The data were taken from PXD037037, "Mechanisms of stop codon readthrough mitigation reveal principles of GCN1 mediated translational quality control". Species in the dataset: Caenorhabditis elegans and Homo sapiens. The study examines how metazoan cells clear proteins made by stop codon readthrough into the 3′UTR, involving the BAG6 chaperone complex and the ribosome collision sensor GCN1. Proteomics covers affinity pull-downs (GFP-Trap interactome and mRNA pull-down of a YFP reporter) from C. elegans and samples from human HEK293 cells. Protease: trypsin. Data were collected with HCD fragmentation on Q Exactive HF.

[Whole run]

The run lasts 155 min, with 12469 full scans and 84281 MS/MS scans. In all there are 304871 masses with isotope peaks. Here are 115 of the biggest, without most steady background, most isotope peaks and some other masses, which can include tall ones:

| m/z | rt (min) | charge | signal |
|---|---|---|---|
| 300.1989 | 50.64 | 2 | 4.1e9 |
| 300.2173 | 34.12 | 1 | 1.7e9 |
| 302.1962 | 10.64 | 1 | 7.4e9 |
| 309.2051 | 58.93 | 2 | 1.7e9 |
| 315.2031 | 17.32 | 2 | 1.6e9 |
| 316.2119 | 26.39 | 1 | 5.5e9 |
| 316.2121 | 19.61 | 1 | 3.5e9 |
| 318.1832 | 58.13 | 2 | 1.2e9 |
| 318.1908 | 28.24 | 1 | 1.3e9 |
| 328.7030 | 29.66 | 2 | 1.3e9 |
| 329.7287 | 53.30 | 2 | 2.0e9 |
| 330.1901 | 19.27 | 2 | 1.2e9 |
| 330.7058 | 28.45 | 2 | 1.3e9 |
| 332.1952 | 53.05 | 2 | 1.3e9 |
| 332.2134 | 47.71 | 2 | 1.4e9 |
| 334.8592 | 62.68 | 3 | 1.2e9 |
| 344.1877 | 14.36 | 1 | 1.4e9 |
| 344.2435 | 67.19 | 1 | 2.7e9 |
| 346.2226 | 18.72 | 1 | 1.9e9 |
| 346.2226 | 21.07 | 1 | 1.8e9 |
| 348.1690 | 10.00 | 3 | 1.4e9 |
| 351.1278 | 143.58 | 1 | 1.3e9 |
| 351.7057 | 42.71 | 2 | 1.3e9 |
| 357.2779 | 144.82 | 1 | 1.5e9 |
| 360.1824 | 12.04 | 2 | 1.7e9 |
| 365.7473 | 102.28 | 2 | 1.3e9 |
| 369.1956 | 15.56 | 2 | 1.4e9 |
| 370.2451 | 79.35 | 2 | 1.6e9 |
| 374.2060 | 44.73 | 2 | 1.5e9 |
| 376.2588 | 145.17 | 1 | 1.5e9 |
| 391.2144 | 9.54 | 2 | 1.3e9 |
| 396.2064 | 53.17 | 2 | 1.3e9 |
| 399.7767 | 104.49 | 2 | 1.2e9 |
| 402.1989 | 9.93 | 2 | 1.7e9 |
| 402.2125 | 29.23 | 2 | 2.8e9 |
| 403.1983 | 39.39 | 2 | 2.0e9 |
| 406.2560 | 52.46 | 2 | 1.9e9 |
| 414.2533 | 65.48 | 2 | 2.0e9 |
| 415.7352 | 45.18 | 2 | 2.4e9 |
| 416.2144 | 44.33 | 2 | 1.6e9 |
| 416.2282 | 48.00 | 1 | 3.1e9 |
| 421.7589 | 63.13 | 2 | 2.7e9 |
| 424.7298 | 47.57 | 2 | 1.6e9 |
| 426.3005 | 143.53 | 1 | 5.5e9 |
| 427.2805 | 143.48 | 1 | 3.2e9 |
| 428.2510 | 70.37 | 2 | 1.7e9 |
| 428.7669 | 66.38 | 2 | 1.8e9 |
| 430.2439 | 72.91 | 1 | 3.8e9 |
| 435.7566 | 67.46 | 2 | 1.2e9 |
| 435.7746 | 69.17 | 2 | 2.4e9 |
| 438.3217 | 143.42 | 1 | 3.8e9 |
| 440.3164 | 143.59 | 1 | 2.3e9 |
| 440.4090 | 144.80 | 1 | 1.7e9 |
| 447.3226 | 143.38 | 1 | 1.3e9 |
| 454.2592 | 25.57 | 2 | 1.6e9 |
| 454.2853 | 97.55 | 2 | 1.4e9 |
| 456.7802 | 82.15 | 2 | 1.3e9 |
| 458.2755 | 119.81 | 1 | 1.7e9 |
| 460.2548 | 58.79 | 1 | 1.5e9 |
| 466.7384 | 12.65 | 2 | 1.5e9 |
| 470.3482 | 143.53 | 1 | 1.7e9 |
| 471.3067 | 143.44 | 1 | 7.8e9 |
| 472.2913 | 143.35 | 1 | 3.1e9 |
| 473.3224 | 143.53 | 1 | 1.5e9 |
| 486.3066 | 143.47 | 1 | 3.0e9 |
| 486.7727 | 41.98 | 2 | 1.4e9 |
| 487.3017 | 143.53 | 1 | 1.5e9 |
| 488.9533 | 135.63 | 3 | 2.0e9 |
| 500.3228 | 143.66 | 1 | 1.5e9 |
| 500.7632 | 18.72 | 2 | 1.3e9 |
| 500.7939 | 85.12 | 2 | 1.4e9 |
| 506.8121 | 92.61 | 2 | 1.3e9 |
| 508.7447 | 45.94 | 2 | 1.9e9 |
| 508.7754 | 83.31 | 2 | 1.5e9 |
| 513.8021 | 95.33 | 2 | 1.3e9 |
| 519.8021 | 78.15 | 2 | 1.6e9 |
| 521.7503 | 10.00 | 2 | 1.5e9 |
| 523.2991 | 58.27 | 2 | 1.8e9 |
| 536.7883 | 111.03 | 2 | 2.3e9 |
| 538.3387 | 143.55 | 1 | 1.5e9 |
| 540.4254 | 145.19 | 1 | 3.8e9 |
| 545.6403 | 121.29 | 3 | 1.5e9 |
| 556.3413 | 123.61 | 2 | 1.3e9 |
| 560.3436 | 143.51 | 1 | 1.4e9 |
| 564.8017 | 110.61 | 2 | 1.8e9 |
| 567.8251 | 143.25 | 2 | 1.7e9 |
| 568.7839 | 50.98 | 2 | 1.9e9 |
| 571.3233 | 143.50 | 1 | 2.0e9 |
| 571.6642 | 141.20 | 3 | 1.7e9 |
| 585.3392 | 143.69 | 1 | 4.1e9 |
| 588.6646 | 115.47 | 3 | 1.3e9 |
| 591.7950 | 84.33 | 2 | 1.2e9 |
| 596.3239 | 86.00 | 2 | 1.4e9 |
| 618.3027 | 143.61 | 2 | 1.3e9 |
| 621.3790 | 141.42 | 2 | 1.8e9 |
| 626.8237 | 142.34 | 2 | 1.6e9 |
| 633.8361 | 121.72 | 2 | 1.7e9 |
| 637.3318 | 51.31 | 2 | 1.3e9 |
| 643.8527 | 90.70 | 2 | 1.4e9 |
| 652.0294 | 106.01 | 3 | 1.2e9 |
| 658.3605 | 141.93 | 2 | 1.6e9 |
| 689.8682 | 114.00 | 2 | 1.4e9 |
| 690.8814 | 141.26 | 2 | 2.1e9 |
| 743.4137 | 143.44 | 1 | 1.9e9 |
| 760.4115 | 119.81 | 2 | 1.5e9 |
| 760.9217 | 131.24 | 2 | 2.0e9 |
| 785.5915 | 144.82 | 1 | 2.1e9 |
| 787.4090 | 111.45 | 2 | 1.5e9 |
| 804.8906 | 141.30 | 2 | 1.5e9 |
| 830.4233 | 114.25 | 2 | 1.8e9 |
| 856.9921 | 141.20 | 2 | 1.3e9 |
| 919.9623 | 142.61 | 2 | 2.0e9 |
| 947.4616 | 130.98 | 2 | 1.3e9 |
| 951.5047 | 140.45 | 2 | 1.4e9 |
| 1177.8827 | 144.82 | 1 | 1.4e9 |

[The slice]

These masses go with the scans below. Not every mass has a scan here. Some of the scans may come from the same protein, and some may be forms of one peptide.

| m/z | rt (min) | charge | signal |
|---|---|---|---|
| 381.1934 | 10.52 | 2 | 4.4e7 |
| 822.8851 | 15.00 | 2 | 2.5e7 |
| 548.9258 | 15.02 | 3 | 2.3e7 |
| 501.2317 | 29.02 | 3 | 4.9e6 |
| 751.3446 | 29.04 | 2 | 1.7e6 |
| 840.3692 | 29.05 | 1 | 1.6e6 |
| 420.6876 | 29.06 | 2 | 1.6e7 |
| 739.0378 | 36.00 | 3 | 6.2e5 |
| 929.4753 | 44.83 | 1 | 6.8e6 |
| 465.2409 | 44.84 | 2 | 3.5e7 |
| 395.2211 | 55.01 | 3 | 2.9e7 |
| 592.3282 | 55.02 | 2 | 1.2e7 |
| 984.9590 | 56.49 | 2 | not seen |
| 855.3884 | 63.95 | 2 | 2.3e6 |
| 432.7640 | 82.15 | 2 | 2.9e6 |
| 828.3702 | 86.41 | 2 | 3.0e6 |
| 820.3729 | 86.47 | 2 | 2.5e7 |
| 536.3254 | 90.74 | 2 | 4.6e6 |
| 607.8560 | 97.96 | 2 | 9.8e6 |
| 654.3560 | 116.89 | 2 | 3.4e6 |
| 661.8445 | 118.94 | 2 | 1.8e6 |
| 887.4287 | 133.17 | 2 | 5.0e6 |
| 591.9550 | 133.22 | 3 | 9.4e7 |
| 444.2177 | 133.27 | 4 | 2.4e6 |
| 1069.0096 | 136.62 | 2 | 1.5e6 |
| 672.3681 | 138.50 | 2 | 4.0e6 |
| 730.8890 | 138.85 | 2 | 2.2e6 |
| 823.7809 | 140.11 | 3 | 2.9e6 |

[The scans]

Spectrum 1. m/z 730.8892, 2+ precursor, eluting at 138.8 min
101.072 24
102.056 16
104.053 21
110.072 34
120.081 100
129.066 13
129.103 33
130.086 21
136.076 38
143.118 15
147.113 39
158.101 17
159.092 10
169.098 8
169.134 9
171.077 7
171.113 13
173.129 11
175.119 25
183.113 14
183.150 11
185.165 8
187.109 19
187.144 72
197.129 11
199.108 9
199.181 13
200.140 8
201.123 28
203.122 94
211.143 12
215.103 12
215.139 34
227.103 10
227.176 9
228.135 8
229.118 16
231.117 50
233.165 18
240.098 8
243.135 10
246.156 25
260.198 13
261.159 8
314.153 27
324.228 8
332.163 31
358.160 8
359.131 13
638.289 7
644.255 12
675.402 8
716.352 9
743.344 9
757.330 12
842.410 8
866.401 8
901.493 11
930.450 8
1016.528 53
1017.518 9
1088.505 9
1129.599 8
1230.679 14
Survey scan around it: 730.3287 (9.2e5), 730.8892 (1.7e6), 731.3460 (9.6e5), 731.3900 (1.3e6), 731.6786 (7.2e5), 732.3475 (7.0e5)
Fragment ions: 147.113 = y1 +K | 260.198 = y2 +L | 901.493 = y8 | 1016.528 = y9 +N[Deamidated] | 1129.599 = y10 +I | 1230.679 = y11 +T | 231.117 = b2 +MV | 332.163 = b3 +T | 1088.505 = b10 | 129.103 = y1-18 | 130.086 = y1-17 | 314.153 = b3-18 | 203.122 = a2 | 101.072 = Imm-Q | 104.053 = Imm-M
Top candidate: MVTIN[Deamidated]GDDLQLLK
Confidence: confident
From: K Homology domain-containing protein (imph-1, K8FE02)

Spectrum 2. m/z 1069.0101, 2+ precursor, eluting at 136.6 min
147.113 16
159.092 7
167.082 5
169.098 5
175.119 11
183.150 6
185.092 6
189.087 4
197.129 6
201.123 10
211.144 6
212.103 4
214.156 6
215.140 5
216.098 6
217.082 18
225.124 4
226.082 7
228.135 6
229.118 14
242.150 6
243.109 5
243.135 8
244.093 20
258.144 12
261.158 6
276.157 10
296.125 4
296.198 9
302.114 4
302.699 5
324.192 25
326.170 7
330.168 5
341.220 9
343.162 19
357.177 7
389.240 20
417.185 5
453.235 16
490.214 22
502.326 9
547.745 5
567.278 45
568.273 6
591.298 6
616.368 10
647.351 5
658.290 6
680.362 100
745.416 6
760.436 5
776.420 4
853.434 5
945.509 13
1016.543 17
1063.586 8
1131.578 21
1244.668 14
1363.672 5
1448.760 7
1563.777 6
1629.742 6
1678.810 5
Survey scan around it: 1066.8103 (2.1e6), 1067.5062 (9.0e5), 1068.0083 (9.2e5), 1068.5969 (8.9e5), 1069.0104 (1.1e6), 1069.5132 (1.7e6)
Fragment ions: 175.119 = y1 +R | 647.351 = y6 | 760.436 = y7 +L | 945.509 = y10 +GGA | 1016.543 = y11 +A | 1131.578 = y12 +D | 1244.668 = y13 +L | 1448.760 = y15 +GF | 1563.777 = y16 +D | 1678.810 = y17 +D | 217.082 = b2 +SE | 330.168 = b3 +I | 189.087 = a2
Top candidate: SEIEDDGFLDAGGALNSGTLR
Confidence: confident
From: Probable glycerol-3-phosphate acyltransferase, mitochondrial (acl-6, Q22949)

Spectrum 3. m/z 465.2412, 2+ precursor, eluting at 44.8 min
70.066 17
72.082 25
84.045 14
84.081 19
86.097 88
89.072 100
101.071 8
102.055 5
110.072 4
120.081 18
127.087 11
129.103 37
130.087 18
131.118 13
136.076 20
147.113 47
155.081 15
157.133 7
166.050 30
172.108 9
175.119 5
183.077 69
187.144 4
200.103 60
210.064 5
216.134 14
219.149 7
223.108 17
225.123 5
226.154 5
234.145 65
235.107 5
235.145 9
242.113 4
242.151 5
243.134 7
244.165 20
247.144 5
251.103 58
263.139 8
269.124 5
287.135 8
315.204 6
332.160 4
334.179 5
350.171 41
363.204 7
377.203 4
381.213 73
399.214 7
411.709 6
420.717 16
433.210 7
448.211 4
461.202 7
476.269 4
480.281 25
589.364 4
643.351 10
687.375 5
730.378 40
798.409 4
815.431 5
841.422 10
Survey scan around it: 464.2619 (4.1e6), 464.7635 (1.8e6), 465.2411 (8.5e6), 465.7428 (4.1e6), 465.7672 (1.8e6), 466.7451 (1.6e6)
Fragment ions: 147.113 = y1 +K | 234.145 = y2 +S | 381.213 = y3 +F | 480.281 = y4 +V | 643.351 = y5 +Y | 730.378 = y6 +S | 200.103 = b2 +AQ | 287.135 = b3 +S | 129.103 = y1-18 | 130.087 = y1-17 | 216.134 = y2-18 | 363.204 = y3-18 | 420.717 = y7-18^2+ | 183.077 = b2-17 | 269.124 = b3-18 | 172.108 = a2 | 219.149 = int VF-28 | 223.108 = int SY-28 | 235.107 = int FS | 235.145 = int YV-28 | 247.144 = int VF | 251.103 = int SY | 263.139 = int YV | 332.160 = int SYV-18 | 334.179 = int VFS | 350.171 = int SYV | 72.082 = Imm-V | 84.045 = Imm-Q-17 | 84.081 = Imm-K-17 | 101.071 = Imm-Q | 120.081 = Imm-F | 136.076 = Imm-Y
Top candidate: AQSYVFSK
Confidence: confident
From: K Homology domain-containing protein (imph-1, K8FE02)

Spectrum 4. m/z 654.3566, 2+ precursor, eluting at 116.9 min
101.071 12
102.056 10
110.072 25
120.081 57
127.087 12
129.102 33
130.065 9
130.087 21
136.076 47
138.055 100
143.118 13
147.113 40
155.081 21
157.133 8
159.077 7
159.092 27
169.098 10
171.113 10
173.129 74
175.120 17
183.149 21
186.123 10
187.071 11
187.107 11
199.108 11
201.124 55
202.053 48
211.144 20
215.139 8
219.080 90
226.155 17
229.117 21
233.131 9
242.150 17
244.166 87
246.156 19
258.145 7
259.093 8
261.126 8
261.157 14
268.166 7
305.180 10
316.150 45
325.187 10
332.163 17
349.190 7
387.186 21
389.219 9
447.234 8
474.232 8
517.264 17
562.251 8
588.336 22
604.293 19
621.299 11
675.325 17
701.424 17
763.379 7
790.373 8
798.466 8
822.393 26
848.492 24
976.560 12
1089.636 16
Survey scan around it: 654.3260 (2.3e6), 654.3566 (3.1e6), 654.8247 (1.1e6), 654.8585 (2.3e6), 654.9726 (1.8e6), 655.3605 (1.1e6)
Fragment ions: 147.113 = y1 +K | 244.166 = y2 +P | 588.336 = y6 | 701.424 = y7 +I | 848.492 = y8 +F | 976.560 = y9 +Q | 1089.636 = y10 +L | 219.080 = b2 +AM[Oxidation] | 332.163 = b3 +L | 129.102 = y1-18 | 130.087 = y1-17 | 226.155 = y2-18 | 155.081 = b2-64 | 268.166 = b3-64 | 790.373 = b7-17 | 258.145 = int SGL | 389.219 = int LQF | 101.071 = Imm-Q | 120.081 = Imm-F
Top candidate: AM[Oxidation]LQFISSGLPK
Confidence: confident
From: Probable aconitate hydratase, mitochondrial (aco-2, P34455)

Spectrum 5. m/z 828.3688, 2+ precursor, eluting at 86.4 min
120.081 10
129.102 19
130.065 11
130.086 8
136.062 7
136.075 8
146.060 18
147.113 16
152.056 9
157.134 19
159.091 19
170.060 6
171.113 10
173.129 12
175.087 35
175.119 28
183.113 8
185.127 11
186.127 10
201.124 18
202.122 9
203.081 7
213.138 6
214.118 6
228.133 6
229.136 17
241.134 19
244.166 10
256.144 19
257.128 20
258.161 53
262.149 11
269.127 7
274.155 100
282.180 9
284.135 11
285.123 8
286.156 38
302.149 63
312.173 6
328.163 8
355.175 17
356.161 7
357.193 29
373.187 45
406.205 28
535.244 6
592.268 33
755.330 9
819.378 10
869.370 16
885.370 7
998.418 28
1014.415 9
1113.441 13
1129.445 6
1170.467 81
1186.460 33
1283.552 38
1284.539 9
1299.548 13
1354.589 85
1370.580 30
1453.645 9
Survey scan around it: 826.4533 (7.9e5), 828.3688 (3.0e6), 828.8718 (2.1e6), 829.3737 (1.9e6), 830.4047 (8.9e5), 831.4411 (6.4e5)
Fragment ions: 175.119 = y1 +R | 262.149 = y2 +S | 406.205 = y4 +GS | 535.244 = y5 +E | 592.268 = y6 +G | 755.330 = y7 +Y | 869.370 = y8 +N | 998.418 = y9 +E | 1113.441 = y10 +D | 1170.467 = y11 +G | 1283.552 = y12 +I | 1354.589 = y13 +A | 1453.645 = y14 +V | 302.149 = b2 +W[Oxidation]V | 373.187 = b3 +A | 284.135 = b2-18 | 355.175 = b3-18 | 175.087 = a1 | 274.155 = a2 | 157.134 = int AI-28 | 171.113 = int VA | 185.127 = int AI | 136.075 = Imm-Y | 159.091 = Imm-W
Top candidate: W[Oxidation]VAIGDENYGEGSSR
Confidence: fairly confident
From: Probable aconitate hydratase, mitochondrial (aco-2, P34455)

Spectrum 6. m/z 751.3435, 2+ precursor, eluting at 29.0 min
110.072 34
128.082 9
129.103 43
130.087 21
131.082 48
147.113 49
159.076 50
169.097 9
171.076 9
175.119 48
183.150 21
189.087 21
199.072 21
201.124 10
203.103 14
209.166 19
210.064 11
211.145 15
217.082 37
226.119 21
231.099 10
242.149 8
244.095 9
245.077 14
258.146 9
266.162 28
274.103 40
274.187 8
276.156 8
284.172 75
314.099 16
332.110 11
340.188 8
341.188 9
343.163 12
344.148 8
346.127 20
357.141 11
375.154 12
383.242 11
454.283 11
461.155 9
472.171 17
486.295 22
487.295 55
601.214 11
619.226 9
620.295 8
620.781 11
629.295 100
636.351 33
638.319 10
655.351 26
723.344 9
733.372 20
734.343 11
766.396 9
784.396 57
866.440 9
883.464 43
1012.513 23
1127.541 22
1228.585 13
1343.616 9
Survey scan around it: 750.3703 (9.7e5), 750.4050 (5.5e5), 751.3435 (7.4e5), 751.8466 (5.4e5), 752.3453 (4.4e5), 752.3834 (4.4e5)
Fragment ions: 147.113 = y1 +K | 284.172 = y2 +H | 383.242 = y3 +V | 454.283 = y4 +A | 655.351 = y6 +SN | 784.396 = y7 +E | 883.464 = y8 +V | 1012.513 = y9 +E | 1127.541 = y10 +D | 1228.585 = y11 +T | 1343.616 = y12 +D | 159.076 = b2 +SA | 274.103 = b3 +D | 375.154 = b4 +T | 619.226 = b6 +DE | 129.103 = y1-18 | 130.087 = y1-17 | 266.162 = y2-18 | 638.319 = y6-17 | 766.396 = y7-18 | 866.440 = y8-17 | 357.141 = b4-18 | 472.171 = b5-18 | 601.214 = b6-18 | 131.082 = a2 | 189.087 = int DT-28 | 199.072 = int DT-18 | 217.082 = int DT | 245.077 = int DE | 314.099 = int DTD-18 | 332.110 = int DTD | 344.148 = int DEV | 346.127 = int TDE | 461.155 = int DTDE | 110.072 = Imm-H
Top candidate: SADTDEVESNAVHK
Confidence: confident
From: Transmembrane and coiled-coil domains protein 2 (C15H9.4, Q18025)

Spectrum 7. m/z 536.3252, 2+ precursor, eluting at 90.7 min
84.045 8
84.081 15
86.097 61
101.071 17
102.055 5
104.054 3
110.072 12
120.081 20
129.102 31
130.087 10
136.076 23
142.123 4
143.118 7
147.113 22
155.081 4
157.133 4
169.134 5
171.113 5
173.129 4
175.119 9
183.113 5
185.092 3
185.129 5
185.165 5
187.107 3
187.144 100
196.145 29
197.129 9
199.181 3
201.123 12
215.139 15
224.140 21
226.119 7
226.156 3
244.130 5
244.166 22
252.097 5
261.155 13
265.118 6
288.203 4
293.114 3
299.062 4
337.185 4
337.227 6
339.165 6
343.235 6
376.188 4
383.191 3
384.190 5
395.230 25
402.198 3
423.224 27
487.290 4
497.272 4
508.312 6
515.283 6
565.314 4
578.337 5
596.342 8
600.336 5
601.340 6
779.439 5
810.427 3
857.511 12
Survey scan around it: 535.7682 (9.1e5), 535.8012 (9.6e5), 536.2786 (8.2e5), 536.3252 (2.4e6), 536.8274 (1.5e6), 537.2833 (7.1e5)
Fragment ions: 147.113 = y1 +K | 244.166 = y2 +P | 343.235 = y3 +V | 857.511 = y9 | 215.139 = b2 +TI | 129.102 = y1-18 | 130.087 = y1-17 | 226.156 = y2-18 | 197.129 = b2-18 | 187.144 = a2 | 84.081 = Imm-K-17 | 86.097 = Imm-L/I
Top candidate: TISSGLGIVPK
Confidence: fairly confident
From: phosphoenolpyruvate carboxykinase (GTP) (pck-3, Q9TYQ8)

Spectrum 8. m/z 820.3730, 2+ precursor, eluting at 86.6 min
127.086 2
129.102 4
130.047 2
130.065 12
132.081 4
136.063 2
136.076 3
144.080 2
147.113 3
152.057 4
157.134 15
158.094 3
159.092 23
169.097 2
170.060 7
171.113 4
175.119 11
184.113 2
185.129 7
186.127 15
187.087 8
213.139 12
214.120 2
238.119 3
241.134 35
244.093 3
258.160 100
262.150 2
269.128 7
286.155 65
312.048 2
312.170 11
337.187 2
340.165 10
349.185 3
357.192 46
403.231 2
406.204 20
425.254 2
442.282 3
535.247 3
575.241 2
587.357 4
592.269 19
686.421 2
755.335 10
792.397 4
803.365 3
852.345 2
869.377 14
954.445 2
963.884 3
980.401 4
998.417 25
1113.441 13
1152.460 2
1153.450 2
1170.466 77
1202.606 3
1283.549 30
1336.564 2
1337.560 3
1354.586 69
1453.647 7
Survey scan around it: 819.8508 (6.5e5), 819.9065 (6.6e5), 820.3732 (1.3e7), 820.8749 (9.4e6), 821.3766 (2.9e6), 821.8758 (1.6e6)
Relative to scan 5, this peptide measures about 15.99 Da lighter. Recurring here: that scan's y7, y8, y9, y10, y11, y12, y13 and y14. Shifted by that mass: that scan's b2 to 286.155, b3 to 357.192.
Fragment ions: 175.119 = y1 +R | 262.150 = y2 +S | 349.185 = y3 +S | 406.204 = y4 +G | 535.247 = y5 +E | 592.269 = y6 +G | 755.335 = y7 +Y | 869.377 = y8 +N | 998.417 = y9 +E | 1113.441 = y10 +D | 1170.466 = y11 +G | 1283.549 = y12 +I | 1354.586 = y13 +A | 1453.647 = y14 +V | 286.155 = b2 +WV | 357.192 = b3 +A | 158.094 = y1-17 | 575.241 = y6-17 | 852.345 = y8-17 | 980.401 = y9-18 | 1152.460 = y11-18 | 1336.564 = y13-18 | 1337.560 = y13-17 | 258.160 = a2 | 157.134 = int AI-28 | 171.113 = int VA | 185.129 = int AI | 244.093 = int EN | 136.076 = Imm-Y | 159.092 = Imm-W
Top candidate: WVAIGDENYGEGSSR
Confidence: confident
From: Probable aconitate hydratase, mitochondrial (aco-2, P34455)

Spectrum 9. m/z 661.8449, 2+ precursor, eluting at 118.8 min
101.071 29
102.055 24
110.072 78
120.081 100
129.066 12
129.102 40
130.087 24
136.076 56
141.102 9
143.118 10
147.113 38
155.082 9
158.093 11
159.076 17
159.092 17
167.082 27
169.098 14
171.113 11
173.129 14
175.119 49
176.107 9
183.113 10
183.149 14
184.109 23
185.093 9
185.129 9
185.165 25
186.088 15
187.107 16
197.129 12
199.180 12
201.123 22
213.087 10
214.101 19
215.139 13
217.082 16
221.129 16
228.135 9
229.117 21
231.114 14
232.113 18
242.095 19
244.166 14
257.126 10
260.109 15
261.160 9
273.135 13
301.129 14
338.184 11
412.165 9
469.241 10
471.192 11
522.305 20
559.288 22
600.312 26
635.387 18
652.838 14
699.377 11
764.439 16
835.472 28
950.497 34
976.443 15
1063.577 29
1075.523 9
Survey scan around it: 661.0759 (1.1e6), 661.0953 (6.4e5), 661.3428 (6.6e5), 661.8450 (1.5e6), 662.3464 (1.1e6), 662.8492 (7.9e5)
Fragment ions: 175.119 = y1 +R | 338.184 = y2 +Y | 522.305 = y4 +AI | 635.387 = y5 +I | 764.439 = y6 +E | 835.472 = y7 +A | 950.497 = y8 +D | 1063.577 = y9 +L | 260.109 = b2 +QM | 158.093 = y1-17 | 242.095 = b2-18 | 471.192 = b4-17 | 101.071 = a1 | 232.113 = a2 | 652.838 = precursor-18^2+ | 102.055 = Imm-E | 136.076 = Imm-Y
Top candidate: QMLDAEIAIYR
Confidence: confident
From: Intermediate filament protein ifb-1 (ifb-1, Q19289)

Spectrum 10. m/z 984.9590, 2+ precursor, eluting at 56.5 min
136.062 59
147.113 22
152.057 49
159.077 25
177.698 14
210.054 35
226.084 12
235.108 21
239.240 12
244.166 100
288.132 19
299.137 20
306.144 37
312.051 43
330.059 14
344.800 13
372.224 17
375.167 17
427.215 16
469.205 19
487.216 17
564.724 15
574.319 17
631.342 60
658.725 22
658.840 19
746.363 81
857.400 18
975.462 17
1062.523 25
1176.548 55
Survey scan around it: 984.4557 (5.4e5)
Fragment ions: 147.113 = y1 +K | 244.166 = y2 +P | 372.224 = y4 +GA | 574.319 = y6 +TT | 631.342 = y7 +G | 746.363 = y8 +N[Deamidated] | 1176.548 = y12 | 159.077 = b2 +SA | 306.144 = b3 +F | 857.400 = y9-17 | 288.132 = b3-18 | 375.167 = b4-18 | 235.108 = int FS
Top candidate: SAFSADNVNSTQN[Deamidated]GTTGAPK isolated at M+1
Confidence: fairly confident
From: Transmembrane and coiled-coil domains protein 2 (C15H9.4, Q18025)

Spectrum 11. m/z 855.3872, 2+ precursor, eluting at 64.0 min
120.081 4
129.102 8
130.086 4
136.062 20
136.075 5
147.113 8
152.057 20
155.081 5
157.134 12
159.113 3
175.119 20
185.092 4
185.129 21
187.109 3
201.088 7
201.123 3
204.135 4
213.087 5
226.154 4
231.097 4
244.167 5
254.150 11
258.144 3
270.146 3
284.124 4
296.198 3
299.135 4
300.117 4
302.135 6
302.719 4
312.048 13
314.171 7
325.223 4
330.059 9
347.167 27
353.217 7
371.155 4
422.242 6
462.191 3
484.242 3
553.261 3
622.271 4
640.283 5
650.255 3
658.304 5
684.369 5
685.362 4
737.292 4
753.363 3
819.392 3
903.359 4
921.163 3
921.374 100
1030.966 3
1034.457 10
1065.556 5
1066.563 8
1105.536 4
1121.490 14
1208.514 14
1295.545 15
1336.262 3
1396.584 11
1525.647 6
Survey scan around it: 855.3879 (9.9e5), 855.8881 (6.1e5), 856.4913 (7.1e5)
Fragment ions: 175.119 = y1 +R | 347.167 = y3 +GD | 462.191 = y4 +D | 650.255 = y6 +GM | 737.292 = y7 +S | 921.374 = y9 +PS | 1034.457 = y10 +L | 1121.490 = y11 +S | 1208.514 = y12 +S | 1295.545 = y13 +S | 1525.647 = y15 +ET | 185.129 = b2 +IA | 314.171 = b3 +E | 903.359 = y9-18 | 484.242 = b5-18 | 658.304 = b7-18 | 157.134 = a2 | 185.092 = int PS | 201.088 = int AE | 201.123 = int SL | 213.087 = int ET-18 | 231.097 = int ET | 284.124 = int AET-18 | 302.135 = int AET
Top candidate: IAETSSSLPSSGMDGDR
Confidence: confident
From: K Homology domain-containing protein (imph-1, K8FE02)

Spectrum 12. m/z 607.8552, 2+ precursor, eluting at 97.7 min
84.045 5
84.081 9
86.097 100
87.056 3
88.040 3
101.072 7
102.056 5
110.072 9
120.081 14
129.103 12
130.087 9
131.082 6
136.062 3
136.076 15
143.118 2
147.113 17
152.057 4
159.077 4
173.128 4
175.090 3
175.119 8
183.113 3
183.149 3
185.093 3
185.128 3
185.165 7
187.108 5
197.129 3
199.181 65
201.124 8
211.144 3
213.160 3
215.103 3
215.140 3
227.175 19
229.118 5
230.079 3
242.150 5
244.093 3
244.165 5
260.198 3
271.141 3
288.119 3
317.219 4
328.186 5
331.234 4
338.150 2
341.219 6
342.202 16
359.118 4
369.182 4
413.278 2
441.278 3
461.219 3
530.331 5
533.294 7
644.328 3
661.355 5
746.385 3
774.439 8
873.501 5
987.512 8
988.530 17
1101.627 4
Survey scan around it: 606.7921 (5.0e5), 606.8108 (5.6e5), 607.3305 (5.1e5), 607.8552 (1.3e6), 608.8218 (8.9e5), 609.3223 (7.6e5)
Fragment ions: 147.113 = y1 +K | 317.219 = y3 +AV | 533.294 = y5 +SE | 661.355 = y6 +Q | 774.439 = y7 +I | 873.501 = y8 +V | 988.530 = y9 +D | 1101.627 = y10 +L | 227.175 = b2 +IL | 342.202 = b3 +D | 441.278 = b4 +V | 129.103 = y1-18 | 130.087 = y1-17 | 644.328 = y6-17 | 199.181 = a2 | 413.278 = a4 | 185.165 = int VI-28 | 187.108 = int DV-28 | 201.124 = int LD-28 | 213.160 = int VI | 215.103 = int DV | 229.118 = int LD | 242.150 = int IQ | 288.119 = int SEA | 328.186 = int LDV | 341.219 = int VIQ | 84.045 = Imm-E-18 | 84.081 = Imm-K-17 | 86.097 = Imm-L/I | 88.040 = Imm-D | 101.072 = Imm-Q | 102.056 = Imm-E
Top candidate: ILDVIQSEAVK
Confidence: confident
From: K Homology domain-containing protein (imph-1, K8FE02)

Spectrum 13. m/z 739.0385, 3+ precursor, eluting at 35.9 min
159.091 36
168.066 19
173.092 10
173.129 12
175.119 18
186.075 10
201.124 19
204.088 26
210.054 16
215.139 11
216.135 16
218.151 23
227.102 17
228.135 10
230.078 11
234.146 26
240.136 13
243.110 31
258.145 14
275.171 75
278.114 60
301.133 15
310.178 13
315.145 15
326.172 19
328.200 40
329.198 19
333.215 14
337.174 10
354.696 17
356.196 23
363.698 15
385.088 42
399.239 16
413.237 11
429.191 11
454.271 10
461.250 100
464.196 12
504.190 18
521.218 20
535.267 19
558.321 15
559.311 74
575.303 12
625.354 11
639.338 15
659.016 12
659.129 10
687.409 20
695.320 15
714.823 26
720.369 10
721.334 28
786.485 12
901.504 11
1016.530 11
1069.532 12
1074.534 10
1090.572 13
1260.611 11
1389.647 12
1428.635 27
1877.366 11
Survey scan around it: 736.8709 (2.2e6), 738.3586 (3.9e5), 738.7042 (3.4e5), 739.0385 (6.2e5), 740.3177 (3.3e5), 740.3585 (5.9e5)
Fragment ions: 234.146 = y2 +SK | 333.215 = y3 +V | 559.311 = y5 +PE | 687.409 = y6 +K | 786.485 = y7 +V | 901.504 = y8 +D | 1016.530 = y9 +D | 1260.611 = y11 +DE | 1389.647 = y12 +E | 695.320 = y12^2+ | 625.354 = b5 | 363.698 = b6^2+ +T | 413.237 = b7^2+ +V | 1069.532 = b9 +ED | 535.267 = b9^2+ | 1428.635 = b12 +EDD | 714.823 = b12^2+ | 216.135 = y2-18 | 240.136 = b4-17^2+ | 354.696 = b6-18^2+ | 326.172 = int PEV | 454.271 = int VKPE
Top candidate: RKPNETVEDEDDVKPEVSK isolated at M+1
Confidence: confident
From: Nucleolar complex protein 2 homolog (pro-2, O17580)

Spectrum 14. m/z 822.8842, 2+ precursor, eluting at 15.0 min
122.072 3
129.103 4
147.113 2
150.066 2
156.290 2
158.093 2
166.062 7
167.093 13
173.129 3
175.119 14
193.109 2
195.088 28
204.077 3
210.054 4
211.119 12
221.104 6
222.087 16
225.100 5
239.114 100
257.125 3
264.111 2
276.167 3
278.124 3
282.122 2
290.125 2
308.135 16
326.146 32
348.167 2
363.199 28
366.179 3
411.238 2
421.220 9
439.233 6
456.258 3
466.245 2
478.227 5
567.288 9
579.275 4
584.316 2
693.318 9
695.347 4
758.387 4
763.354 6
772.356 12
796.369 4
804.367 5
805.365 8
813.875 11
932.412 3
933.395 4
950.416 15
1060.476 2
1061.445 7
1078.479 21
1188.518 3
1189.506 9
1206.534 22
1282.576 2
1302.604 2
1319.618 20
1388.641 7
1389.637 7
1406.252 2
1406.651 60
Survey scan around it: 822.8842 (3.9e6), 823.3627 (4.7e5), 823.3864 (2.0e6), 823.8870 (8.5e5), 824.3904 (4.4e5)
Fragment ions: 175.119 = y1 +R | 276.167 = y2 +T | 363.199 = y3 +S | 478.227 = y4 +D | 579.275 = y5 +T | 693.318 = y6 +N | 950.416 = y8 +QE | 1078.479 = y9 +Q | 1206.534 = y10 +Q | 1319.618 = y11 +L | 1406.651 = y12 +S | 772.356 = y13^2+ +H | 239.114 = b2 +TH | 326.146 = b3 +S | 439.233 = b4 +L | 567.288 = b5 +Q | 695.347 = b6 +Q | 1282.576 = b11 | 158.093 = y1-17 | 932.412 = y8-18 | 933.395 = y8-17 | 1060.476 = y9-18 | 1061.445 = y9-17 | 1188.518 = y10-18 | 1189.506 = y10-17 | 1302.604 = y11-17 | 1388.641 = y12-18 | 1389.637 = y12-17 | 763.354 = y13-18^2+ | 221.104 = b2-18 | 308.135 = b3-18 | 421.220 = b4-18 | 211.119 = a2 | 411.238 = a4 | 813.875 = precursor-18^2+ | 225.100 = int HS | 257.125 = int QQ
Top candidate: THSLQQQENTDSTR
Confidence: confident
From: Intermediate filament protein ifb-1 (ifb-1, Q19289)

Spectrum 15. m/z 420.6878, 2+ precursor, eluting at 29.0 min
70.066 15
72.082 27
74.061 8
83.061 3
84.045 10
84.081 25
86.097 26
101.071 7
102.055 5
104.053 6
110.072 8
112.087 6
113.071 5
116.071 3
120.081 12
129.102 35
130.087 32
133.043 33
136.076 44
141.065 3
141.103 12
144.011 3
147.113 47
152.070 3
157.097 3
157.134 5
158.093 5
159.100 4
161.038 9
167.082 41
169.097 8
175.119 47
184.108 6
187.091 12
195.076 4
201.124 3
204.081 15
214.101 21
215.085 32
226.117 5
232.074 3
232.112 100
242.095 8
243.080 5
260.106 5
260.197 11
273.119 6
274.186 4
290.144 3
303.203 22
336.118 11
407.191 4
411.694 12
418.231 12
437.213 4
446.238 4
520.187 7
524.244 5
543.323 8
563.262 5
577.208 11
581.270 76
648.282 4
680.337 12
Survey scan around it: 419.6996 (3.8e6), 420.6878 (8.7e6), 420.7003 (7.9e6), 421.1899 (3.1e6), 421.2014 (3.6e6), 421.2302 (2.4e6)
Fragment ions: 175.119 = y1 +R | 290.144 = y2 +D | 437.213 = y3 +F | 524.244 = y4 +S | 581.270 = y5 +G | 680.337 = y6 +V | 260.106 = b2 +C[Carbamidomethyl]V | 158.093 = y1-17 | 273.119 = y2-17 | 563.262 = y5-18 | 242.095 = b2-18 | 133.043 = a1 | 232.112 = a2 | 72.082 = Imm-V | 112.087 = Imm-R-17 | 120.081 = Imm-F
Top candidate: C[Carbamidomethyl]VGSFDR
Confidence: confident
From: Myosin-2 essential light chain (mlc-5, Q9XVI9)

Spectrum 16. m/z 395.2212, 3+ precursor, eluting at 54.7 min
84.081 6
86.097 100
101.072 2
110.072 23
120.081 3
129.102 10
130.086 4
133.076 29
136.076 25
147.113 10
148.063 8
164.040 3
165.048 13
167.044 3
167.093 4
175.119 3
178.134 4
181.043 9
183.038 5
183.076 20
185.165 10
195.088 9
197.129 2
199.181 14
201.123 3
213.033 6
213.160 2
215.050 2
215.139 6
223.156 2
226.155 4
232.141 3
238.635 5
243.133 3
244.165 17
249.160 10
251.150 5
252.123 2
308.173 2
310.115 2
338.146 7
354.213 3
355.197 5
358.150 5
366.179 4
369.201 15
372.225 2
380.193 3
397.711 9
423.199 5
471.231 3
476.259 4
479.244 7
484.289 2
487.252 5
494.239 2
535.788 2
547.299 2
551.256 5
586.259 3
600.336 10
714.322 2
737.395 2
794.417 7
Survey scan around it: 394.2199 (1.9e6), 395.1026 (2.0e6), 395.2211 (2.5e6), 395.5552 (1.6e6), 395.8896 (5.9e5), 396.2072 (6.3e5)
Fragment ions: 147.113 = y1 +K | 244.165 = y2 +P | 372.225 = y3 +Q | 487.252 = y4 +D | 600.336 = y5 +L | 737.395 = y6 +H | 369.201 = y6^2+ | 794.417 = y7 +G | 397.711 = y7^2+ | 479.244 = y8^2+ +Y | 535.788 = y9^2+ +L | 129.102 = y1-18 | 130.086 = y1-17 | 226.155 = y2-18 | 354.213 = y3-18 | 355.197 = y3-17 | 199.181 = a2 | 167.093 = int GH-28 | 195.088 = int GH | 223.156 = int HL-28 | 251.150 = int HL | 308.173 = int GHL | 358.150 = int YGH | 366.179 = int HLD | 423.199 = int GHLD | 494.239 = int HLDQ | 84.081 = Imm-K-17 | 86.097 = Imm-L/I | 101.072 = Imm-Q | 110.072 = Imm-H | 136.076 = Imm-Y
Top candidate: ILYGHLDQPK
Confidence: confident
From: Probable aconitate hydratase, mitochondrial (aco-2, P34455)

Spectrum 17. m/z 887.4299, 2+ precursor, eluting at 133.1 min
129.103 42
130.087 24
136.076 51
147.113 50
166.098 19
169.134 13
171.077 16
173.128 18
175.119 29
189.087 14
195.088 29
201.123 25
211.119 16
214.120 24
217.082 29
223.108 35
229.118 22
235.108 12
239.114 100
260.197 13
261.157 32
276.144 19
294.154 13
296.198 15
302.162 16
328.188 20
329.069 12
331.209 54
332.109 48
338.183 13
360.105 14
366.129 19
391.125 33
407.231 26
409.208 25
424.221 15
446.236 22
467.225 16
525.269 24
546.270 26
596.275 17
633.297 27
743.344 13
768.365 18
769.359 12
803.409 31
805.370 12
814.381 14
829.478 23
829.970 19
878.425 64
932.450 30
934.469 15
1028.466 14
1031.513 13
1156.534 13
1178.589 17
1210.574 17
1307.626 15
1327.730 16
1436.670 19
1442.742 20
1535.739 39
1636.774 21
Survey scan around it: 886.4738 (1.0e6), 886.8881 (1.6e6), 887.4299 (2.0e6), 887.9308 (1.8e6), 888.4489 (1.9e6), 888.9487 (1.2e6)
Fragment ions: 147.113 = y1 +K | 409.208 = y3 +FD | 546.270 = y4 +H | 633.297 = y5 +S | 803.409 = y7 +GL | 932.450 = y8 +E | 1031.513 = y9 +V | 1178.589 = y10 +F | 1307.626 = y11 +E | 1436.670 = y12 +E | 1535.739 = y13 +V | 768.365 = y13^2+ | 1636.774 = y14 +T | 239.114 = b2 +HT | 338.183 = b3 +V | 467.225 = b4 +E | 596.275 = b5 +E | 743.344 = b6 +F | 1028.466 = b9 +VEG | 814.381 = b14^2+ | 129.103 = y1-18 | 130.087 = y1-17 | 1210.574 = b11-18 | 805.370 = b14-18^2+ | 211.119 = a2 | 878.425 = precursor-18^2+ | 173.128 = int TV-28 | 201.123 = int TV | 229.118 = int VE
Top candidate: HTVEEFVEGLSHFDK
Confidence: confident
From: Myosin-2 essential light chain (mlc-5, Q9XVI9)

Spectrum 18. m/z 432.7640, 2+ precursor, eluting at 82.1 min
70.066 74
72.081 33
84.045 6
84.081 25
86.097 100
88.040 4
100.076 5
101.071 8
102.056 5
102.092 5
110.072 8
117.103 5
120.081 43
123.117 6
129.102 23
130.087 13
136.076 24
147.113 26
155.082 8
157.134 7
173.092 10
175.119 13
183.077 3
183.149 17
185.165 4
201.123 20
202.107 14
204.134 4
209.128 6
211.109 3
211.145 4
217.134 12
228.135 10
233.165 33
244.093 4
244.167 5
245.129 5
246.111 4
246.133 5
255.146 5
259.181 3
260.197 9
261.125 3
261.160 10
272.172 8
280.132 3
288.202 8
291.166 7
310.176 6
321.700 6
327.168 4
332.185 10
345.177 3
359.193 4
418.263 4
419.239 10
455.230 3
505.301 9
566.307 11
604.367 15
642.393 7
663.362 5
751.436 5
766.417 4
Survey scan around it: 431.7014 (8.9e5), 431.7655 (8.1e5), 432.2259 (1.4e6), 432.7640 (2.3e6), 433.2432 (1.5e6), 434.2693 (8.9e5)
Fragment ions: 147.113 = y1 +K | 260.197 = y2 +L | 418.263 = y4 +SA | 505.301 = y5 +S | 604.367 = y6 +V | 751.436 = y7 +F | 261.160 = b2 +LF | 129.102 = y1-18 | 130.087 = y1-17 | 201.123 = y4-17^2+ | 233.165 = a2 | 246.111 = int SSA | 345.177 = int VSSA | 359.193 = int SSAL | 72.081 = Imm-V | 84.081 = Imm-K-17 | 86.097 = Imm-L/I | 120.081 = Imm-F
Top candidate: LFVSSALK
Confidence: confident
From: Defective in germ line development protein 3 (gld-3, Q95ZK7)

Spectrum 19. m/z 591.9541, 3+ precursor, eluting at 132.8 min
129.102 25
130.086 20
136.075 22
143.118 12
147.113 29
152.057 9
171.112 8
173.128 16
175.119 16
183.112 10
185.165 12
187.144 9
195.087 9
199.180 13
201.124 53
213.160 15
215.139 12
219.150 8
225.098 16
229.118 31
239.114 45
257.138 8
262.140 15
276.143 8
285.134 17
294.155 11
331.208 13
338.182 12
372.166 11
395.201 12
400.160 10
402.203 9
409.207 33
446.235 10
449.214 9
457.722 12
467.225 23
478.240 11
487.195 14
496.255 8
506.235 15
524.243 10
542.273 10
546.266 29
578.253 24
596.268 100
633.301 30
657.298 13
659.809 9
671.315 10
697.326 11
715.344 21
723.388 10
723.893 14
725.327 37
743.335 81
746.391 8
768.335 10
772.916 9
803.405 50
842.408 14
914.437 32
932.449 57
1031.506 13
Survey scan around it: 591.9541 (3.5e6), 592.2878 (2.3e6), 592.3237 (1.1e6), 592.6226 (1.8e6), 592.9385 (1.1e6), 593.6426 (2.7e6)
Same neutral mass as scan 17, in a different charge state and at about the same time. The peaks in common include scan 17's b6, y1, y3, y4, y5, y7, y8 and y9.
Fragment ions: 147.113 = y1 +K | 262.140 = y2 +D | 409.207 = y3 +F | 546.266 = y4 +H | 633.301 = y5 +S | 746.391 = y6 +L | 803.405 = y7 +G | 402.203 = y7^2+ | 932.449 = y8 +E | 1031.506 = y9 +V | 239.114 = b2 +HT | 338.182 = b3 +V | 467.225 = b4 +E | 596.268 = b5 +E | 743.335 = b6 +F | 372.166 = b6^2+ | 842.408 = b7 +V | 129.102 = y1-18 | 130.086 = y1-17 | 914.437 = y8-18 | 457.722 = y8-18^2+ | 449.214 = b4-18 | 578.253 = b5-18 | 725.327 = b6-18 | 715.344 = a6 | 143.118 = int GL-28 | 171.112 = int GL | 173.128 = int TV-28 | 183.112 = int TV-18 | 201.124 = int TV | 225.098 = int SH | 229.118 = int VE | 257.138 = int HF-28 | 285.134 = int HF | 395.201 = int GLSH | 400.160 = int HFD | 487.195 = int SHFD
Top candidate: HTVEEFVEGLSHFDK
Confidence: confident
From: Myosin-2 essential light chain (mlc-5, Q9XVI9)

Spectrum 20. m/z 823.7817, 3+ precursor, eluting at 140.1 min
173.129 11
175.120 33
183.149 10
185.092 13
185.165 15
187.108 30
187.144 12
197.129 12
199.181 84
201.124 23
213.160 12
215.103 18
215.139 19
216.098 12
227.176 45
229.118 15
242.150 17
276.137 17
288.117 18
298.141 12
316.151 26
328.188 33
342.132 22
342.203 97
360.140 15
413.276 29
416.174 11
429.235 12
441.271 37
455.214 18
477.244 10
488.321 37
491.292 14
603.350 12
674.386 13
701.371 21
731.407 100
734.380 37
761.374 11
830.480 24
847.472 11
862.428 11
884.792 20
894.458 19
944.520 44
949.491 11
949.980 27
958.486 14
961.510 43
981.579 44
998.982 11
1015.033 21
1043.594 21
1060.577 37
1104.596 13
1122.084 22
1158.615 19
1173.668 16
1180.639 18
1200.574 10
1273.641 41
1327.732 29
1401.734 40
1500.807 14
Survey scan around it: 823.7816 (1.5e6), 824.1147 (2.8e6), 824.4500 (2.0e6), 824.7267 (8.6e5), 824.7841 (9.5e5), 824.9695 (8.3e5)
Relative to scan 12, this peptide measures about 1254.63 Da heavier. Shared peaks include that scan's b2, b3 and b4. Moved by the same mass: scan 12's y1 to 1401.734 (y13 here).
Fragment ions: 175.120 = y1 +R | 488.321 = y4 +TVL | 603.350 = y5 +D | 674.386 = y6 +A | 731.407 = y7 +G | 830.480 = y8 +V | 944.520 = y9 +N | 1043.594 = y10 +V | 1158.615 = y11 +D | 1273.641 = y12 +D | 1401.734 = y13 +K | 701.371 = y13^2+ | 1500.807 = y14 +V | 894.458 = y17^2+ +SEA | 958.486 = y18^2+ +Q | 1015.033 = y19^2+ +I | 1122.084 = y21^2+ +DV | 227.176 = b2 +IL | 342.203 = b3 +D | 441.271 = b4 +V | 949.491 = y18-18^2+ | 949.980 = y18-17^2+ | 199.181 = a2 | 413.276 = a4 | 173.129 = int TV-28 | 185.165 = int VI-28 | 187.108 = int DV-28 | 201.124 = int TV | 213.160 = int VI | 215.103 = int DV | 216.098 = int QS | 229.118 = int LD | 242.150 = int IQ | 288.117 = int SEA | 298.141 = int DTV-18 | 316.151 = int DTV | 328.188 = int LDV | 429.235 = int DTVL
Top candidate: ILDVIQSEAVKDDVNVGADTVLR
Confidence: confident
From: K Homology domain-containing protein (imph-1, K8FE02)

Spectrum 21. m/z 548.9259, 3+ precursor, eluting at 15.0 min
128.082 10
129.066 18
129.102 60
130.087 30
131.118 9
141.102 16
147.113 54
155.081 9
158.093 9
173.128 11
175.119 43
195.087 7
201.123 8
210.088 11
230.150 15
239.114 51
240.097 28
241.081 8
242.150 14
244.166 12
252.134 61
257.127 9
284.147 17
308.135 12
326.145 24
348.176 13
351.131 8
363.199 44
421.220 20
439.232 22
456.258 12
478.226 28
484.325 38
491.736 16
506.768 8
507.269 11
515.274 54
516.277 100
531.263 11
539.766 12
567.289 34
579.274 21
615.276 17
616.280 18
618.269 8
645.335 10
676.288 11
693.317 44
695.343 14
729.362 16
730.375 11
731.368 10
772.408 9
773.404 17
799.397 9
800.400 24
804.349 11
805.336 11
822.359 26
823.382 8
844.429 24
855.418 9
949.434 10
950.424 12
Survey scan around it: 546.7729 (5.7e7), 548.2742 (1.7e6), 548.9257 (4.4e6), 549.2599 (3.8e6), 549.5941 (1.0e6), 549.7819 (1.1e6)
Same neutral mass as scan 14, in a different charge state and at about the same time. Shared peaks include that scan's b5, b6, y1, y3, y4, y5, y6 and y8.
Fragment ions: 175.119 = y1 +R | 363.199 = y3 +ST | 478.226 = y4 +D | 579.274 = y5 +T | 693.317 = y6 +N | 822.359 = y7 +E | 950.424 = y8 +Q | 239.114 = b2 +TH | 326.145 = b3 +S | 439.232 = b4 +L | 567.289 = b5 +Q | 284.147 = b5^2+ | 695.343 = b6 +Q | 348.176 = b6^2+ | 158.093 = y1-17 | 676.288 = y6-17 | 804.349 = y7-18 | 805.336 = y7-17 | 308.135 = b3-18 | 421.220 = b4-18
Top candidate: THSLQQQENTDSTR
Confidence: confident
From: Intermediate filament protein ifb-1 (ifb-1, Q19289)

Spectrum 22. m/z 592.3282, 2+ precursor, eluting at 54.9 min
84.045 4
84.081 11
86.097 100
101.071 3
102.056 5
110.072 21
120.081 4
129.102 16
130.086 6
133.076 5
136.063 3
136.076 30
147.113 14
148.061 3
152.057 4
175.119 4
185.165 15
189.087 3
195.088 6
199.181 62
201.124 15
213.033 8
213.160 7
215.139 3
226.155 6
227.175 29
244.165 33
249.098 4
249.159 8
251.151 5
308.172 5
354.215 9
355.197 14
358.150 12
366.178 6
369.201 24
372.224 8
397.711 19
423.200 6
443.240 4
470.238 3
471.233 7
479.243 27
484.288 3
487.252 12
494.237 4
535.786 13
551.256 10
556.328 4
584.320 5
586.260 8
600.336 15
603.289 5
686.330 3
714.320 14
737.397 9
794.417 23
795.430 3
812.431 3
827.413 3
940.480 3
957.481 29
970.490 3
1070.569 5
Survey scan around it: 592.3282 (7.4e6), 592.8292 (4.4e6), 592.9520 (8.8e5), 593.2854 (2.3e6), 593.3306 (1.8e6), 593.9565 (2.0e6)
Same neutral mass as scan 16, in a different charge state and at about the same time. Shared peaks include that scan's y4, y5, y6, y6^2+, y7, y7^2+, y8^2+ and y9^2+.
Fragment ions: 147.113 = y1 +K | 244.165 = y2 +P | 372.224 = y3 +Q | 487.252 = y4 +D | 600.336 = y5 +L | 737.397 = y6 +H | 369.201 = y6^2+ | 794.417 = y7 +G | 397.711 = y7^2+ | 957.481 = y8 +Y | 479.243 = y8^2+ | 1070.569 = y9 +L | 535.786 = y9^2+ | 227.175 = b2 +IL | 584.320 = b5 +YGH | 812.431 = b7 +LD | 940.480 = b8 +Q | 129.102 = y1-18 | 130.086 = y1-17 | 226.155 = y2-18 | 354.215 = y3-18 | 355.197 = y3-17 | 470.238 = y8-18^2+ | 199.181 = a2 | 556.328 = a5 | 195.088 = int GH | 251.151 = int HL | 308.172 = int GHL | 358.150 = int YGH | 366.178 = int HLD | 423.200 = int GHLD | 471.233 = int LYGH | 494.237 = int HLDQ | 84.045 = Imm-Q-17 | 84.081 = Imm-K-17 | 86.097 = Imm-L/I | 101.071 = Imm-Q | 110.072 = Imm-H | 136.076 = Imm-Y
Top candidate: ILYGHLDQPK
Confidence: confident
From: Probable aconitate hydratase, mitochondrial (aco-2, P34455)

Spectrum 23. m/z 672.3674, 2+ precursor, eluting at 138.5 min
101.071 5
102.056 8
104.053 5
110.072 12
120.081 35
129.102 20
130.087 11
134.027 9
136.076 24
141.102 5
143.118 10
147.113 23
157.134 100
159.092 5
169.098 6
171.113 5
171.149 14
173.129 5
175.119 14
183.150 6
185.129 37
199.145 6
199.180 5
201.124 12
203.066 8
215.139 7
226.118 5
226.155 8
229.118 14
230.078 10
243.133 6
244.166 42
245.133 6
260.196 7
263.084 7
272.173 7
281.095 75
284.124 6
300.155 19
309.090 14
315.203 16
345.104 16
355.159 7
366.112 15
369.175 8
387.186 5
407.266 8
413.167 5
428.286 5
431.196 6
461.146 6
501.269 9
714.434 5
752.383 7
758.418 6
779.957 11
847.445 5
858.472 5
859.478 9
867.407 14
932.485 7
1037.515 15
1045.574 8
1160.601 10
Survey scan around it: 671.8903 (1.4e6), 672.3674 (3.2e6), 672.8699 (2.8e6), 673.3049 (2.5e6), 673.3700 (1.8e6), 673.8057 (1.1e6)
Fragment ions: 147.113 = y1 +K | 244.166 = y2 +P | 315.203 = y3 +A | 428.286 = y4 +L | 858.472 = y8 | 185.129 = b2 +AI | 300.155 = b3 +D | 387.186 = b4 +S | 129.102 = y1-18 | 130.087 = y1-17 | 226.155 = y2-18 | 369.175 = b4-18 | 157.134 = a2 | 431.196 = int DLAM | 104.053 = Imm-M
Top candidate: AIDSVDLAMLAPK
Confidence: confident
From: Coiled-coil domain-containing protein 12 (ccdc-12, Q95XJ1)

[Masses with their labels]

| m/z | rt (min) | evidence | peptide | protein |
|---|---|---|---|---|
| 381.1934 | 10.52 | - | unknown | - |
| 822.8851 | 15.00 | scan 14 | THSLQQQENTDSTR | ifb-1 |
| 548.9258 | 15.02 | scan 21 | THSLQQQENTDSTR | ifb-1 |
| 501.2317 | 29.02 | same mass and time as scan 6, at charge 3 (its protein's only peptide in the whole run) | SADTDEVESNAVHK | C15H9.4 (rests on one peptide) |
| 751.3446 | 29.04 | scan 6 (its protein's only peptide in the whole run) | SADTDEVESNAVHK | C15H9.4 (rests on one peptide) |
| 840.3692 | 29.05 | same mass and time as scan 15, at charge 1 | C[Carbamidomethyl]VGSFDR | mlc-5 |
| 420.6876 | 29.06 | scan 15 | C[Carbamidomethyl]VGSFDR | mlc-5 |
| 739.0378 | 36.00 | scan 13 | RKPNETVEDEDDVKPEVSK isolated at M+1 | pro-2 |
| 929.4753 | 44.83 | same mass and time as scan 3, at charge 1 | AQSYVFSK | imph-1 |
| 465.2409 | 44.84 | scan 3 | AQSYVFSK | imph-1 |
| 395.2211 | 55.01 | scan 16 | ILYGHLDQPK | aco-2 |
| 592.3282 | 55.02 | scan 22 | ILYGHLDQPK | aco-2 |
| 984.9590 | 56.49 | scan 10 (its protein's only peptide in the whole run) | SAFSADNVNSTQN[Deamidated]GTTGAPK isolated at M+1 | C15H9.4 (rests on one peptide) |
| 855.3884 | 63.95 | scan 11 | IAETSSSLPSSGMDGDR | imph-1 |
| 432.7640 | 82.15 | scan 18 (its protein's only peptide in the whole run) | LFVSSALK | gld-3 (rests on one peptide) |
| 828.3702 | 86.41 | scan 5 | W[Oxidation]VAIGDENYGEGSSR | aco-2 |
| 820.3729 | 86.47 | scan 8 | WVAIGDENYGEGSSR | aco-2 |
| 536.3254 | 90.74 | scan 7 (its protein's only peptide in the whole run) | TISSGLGIVPK | pck-3 (rests on one peptide) |
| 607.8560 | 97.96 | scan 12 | ILDVIQSEAVK | imph-1 |
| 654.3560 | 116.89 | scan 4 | AM[Oxidation]LQFISSGLPK | aco-2 |
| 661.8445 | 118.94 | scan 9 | QMLDAEIAIYR | ifb-1 |
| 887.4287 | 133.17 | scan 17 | HTVEEFVEGLSHFDK | mlc-5 |
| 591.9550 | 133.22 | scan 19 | HTVEEFVEGLSHFDK | mlc-5 |
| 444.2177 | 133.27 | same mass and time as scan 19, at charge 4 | HTVEEFVEGLSHFDK | mlc-5 |
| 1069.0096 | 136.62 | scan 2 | SEIEDDGFLDAGGALNSGTLR | acl-6 |
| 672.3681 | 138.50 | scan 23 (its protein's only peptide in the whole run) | AIDSVDLAMLAPK | ccdc-12 (rests on one peptide) |
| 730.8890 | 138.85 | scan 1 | MVTIN[Deamidated]GDDLQLLK | imph-1 |
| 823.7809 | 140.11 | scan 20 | ILDVIQSEAVKDDVNVGADTVLR | imph-1 |

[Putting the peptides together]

- Scans 1, 3, 11, 12 and 20: 5 peptides of K Homology domain-containing protein (imph-1, K8FE02). These scans cover residues 380-402 and 665-702 of its 854 residues.
- Scans 4, 5, 8, 16 and 22: 3 peptides of Probable aconitate hydratase, mitochondrial (aco-2, P34455). These scans cover residues 66-75, 103-114 and 651-665 of its 777 residues.
- Scans 6 and 10: 2 peptides of Transmembrane and coiled-coil domains protein 2 (C15H9.4, Q18025). These scans cover residues 149-168 and 180-193 of its 467 residues.
- Scans 9, 14 and 21: 2 peptides of Intermediate filament protein ifb-1 (ifb-1, Q19289). These scans cover residues 413-423 and 445-458 of its 589 residues.
- Scans 15, 17 and 19: 2 peptides of Myosin-2 essential light chain (mlc-5, Q9XVI9). These scans cover residues 46-52 and 75-89 of its 142 residues.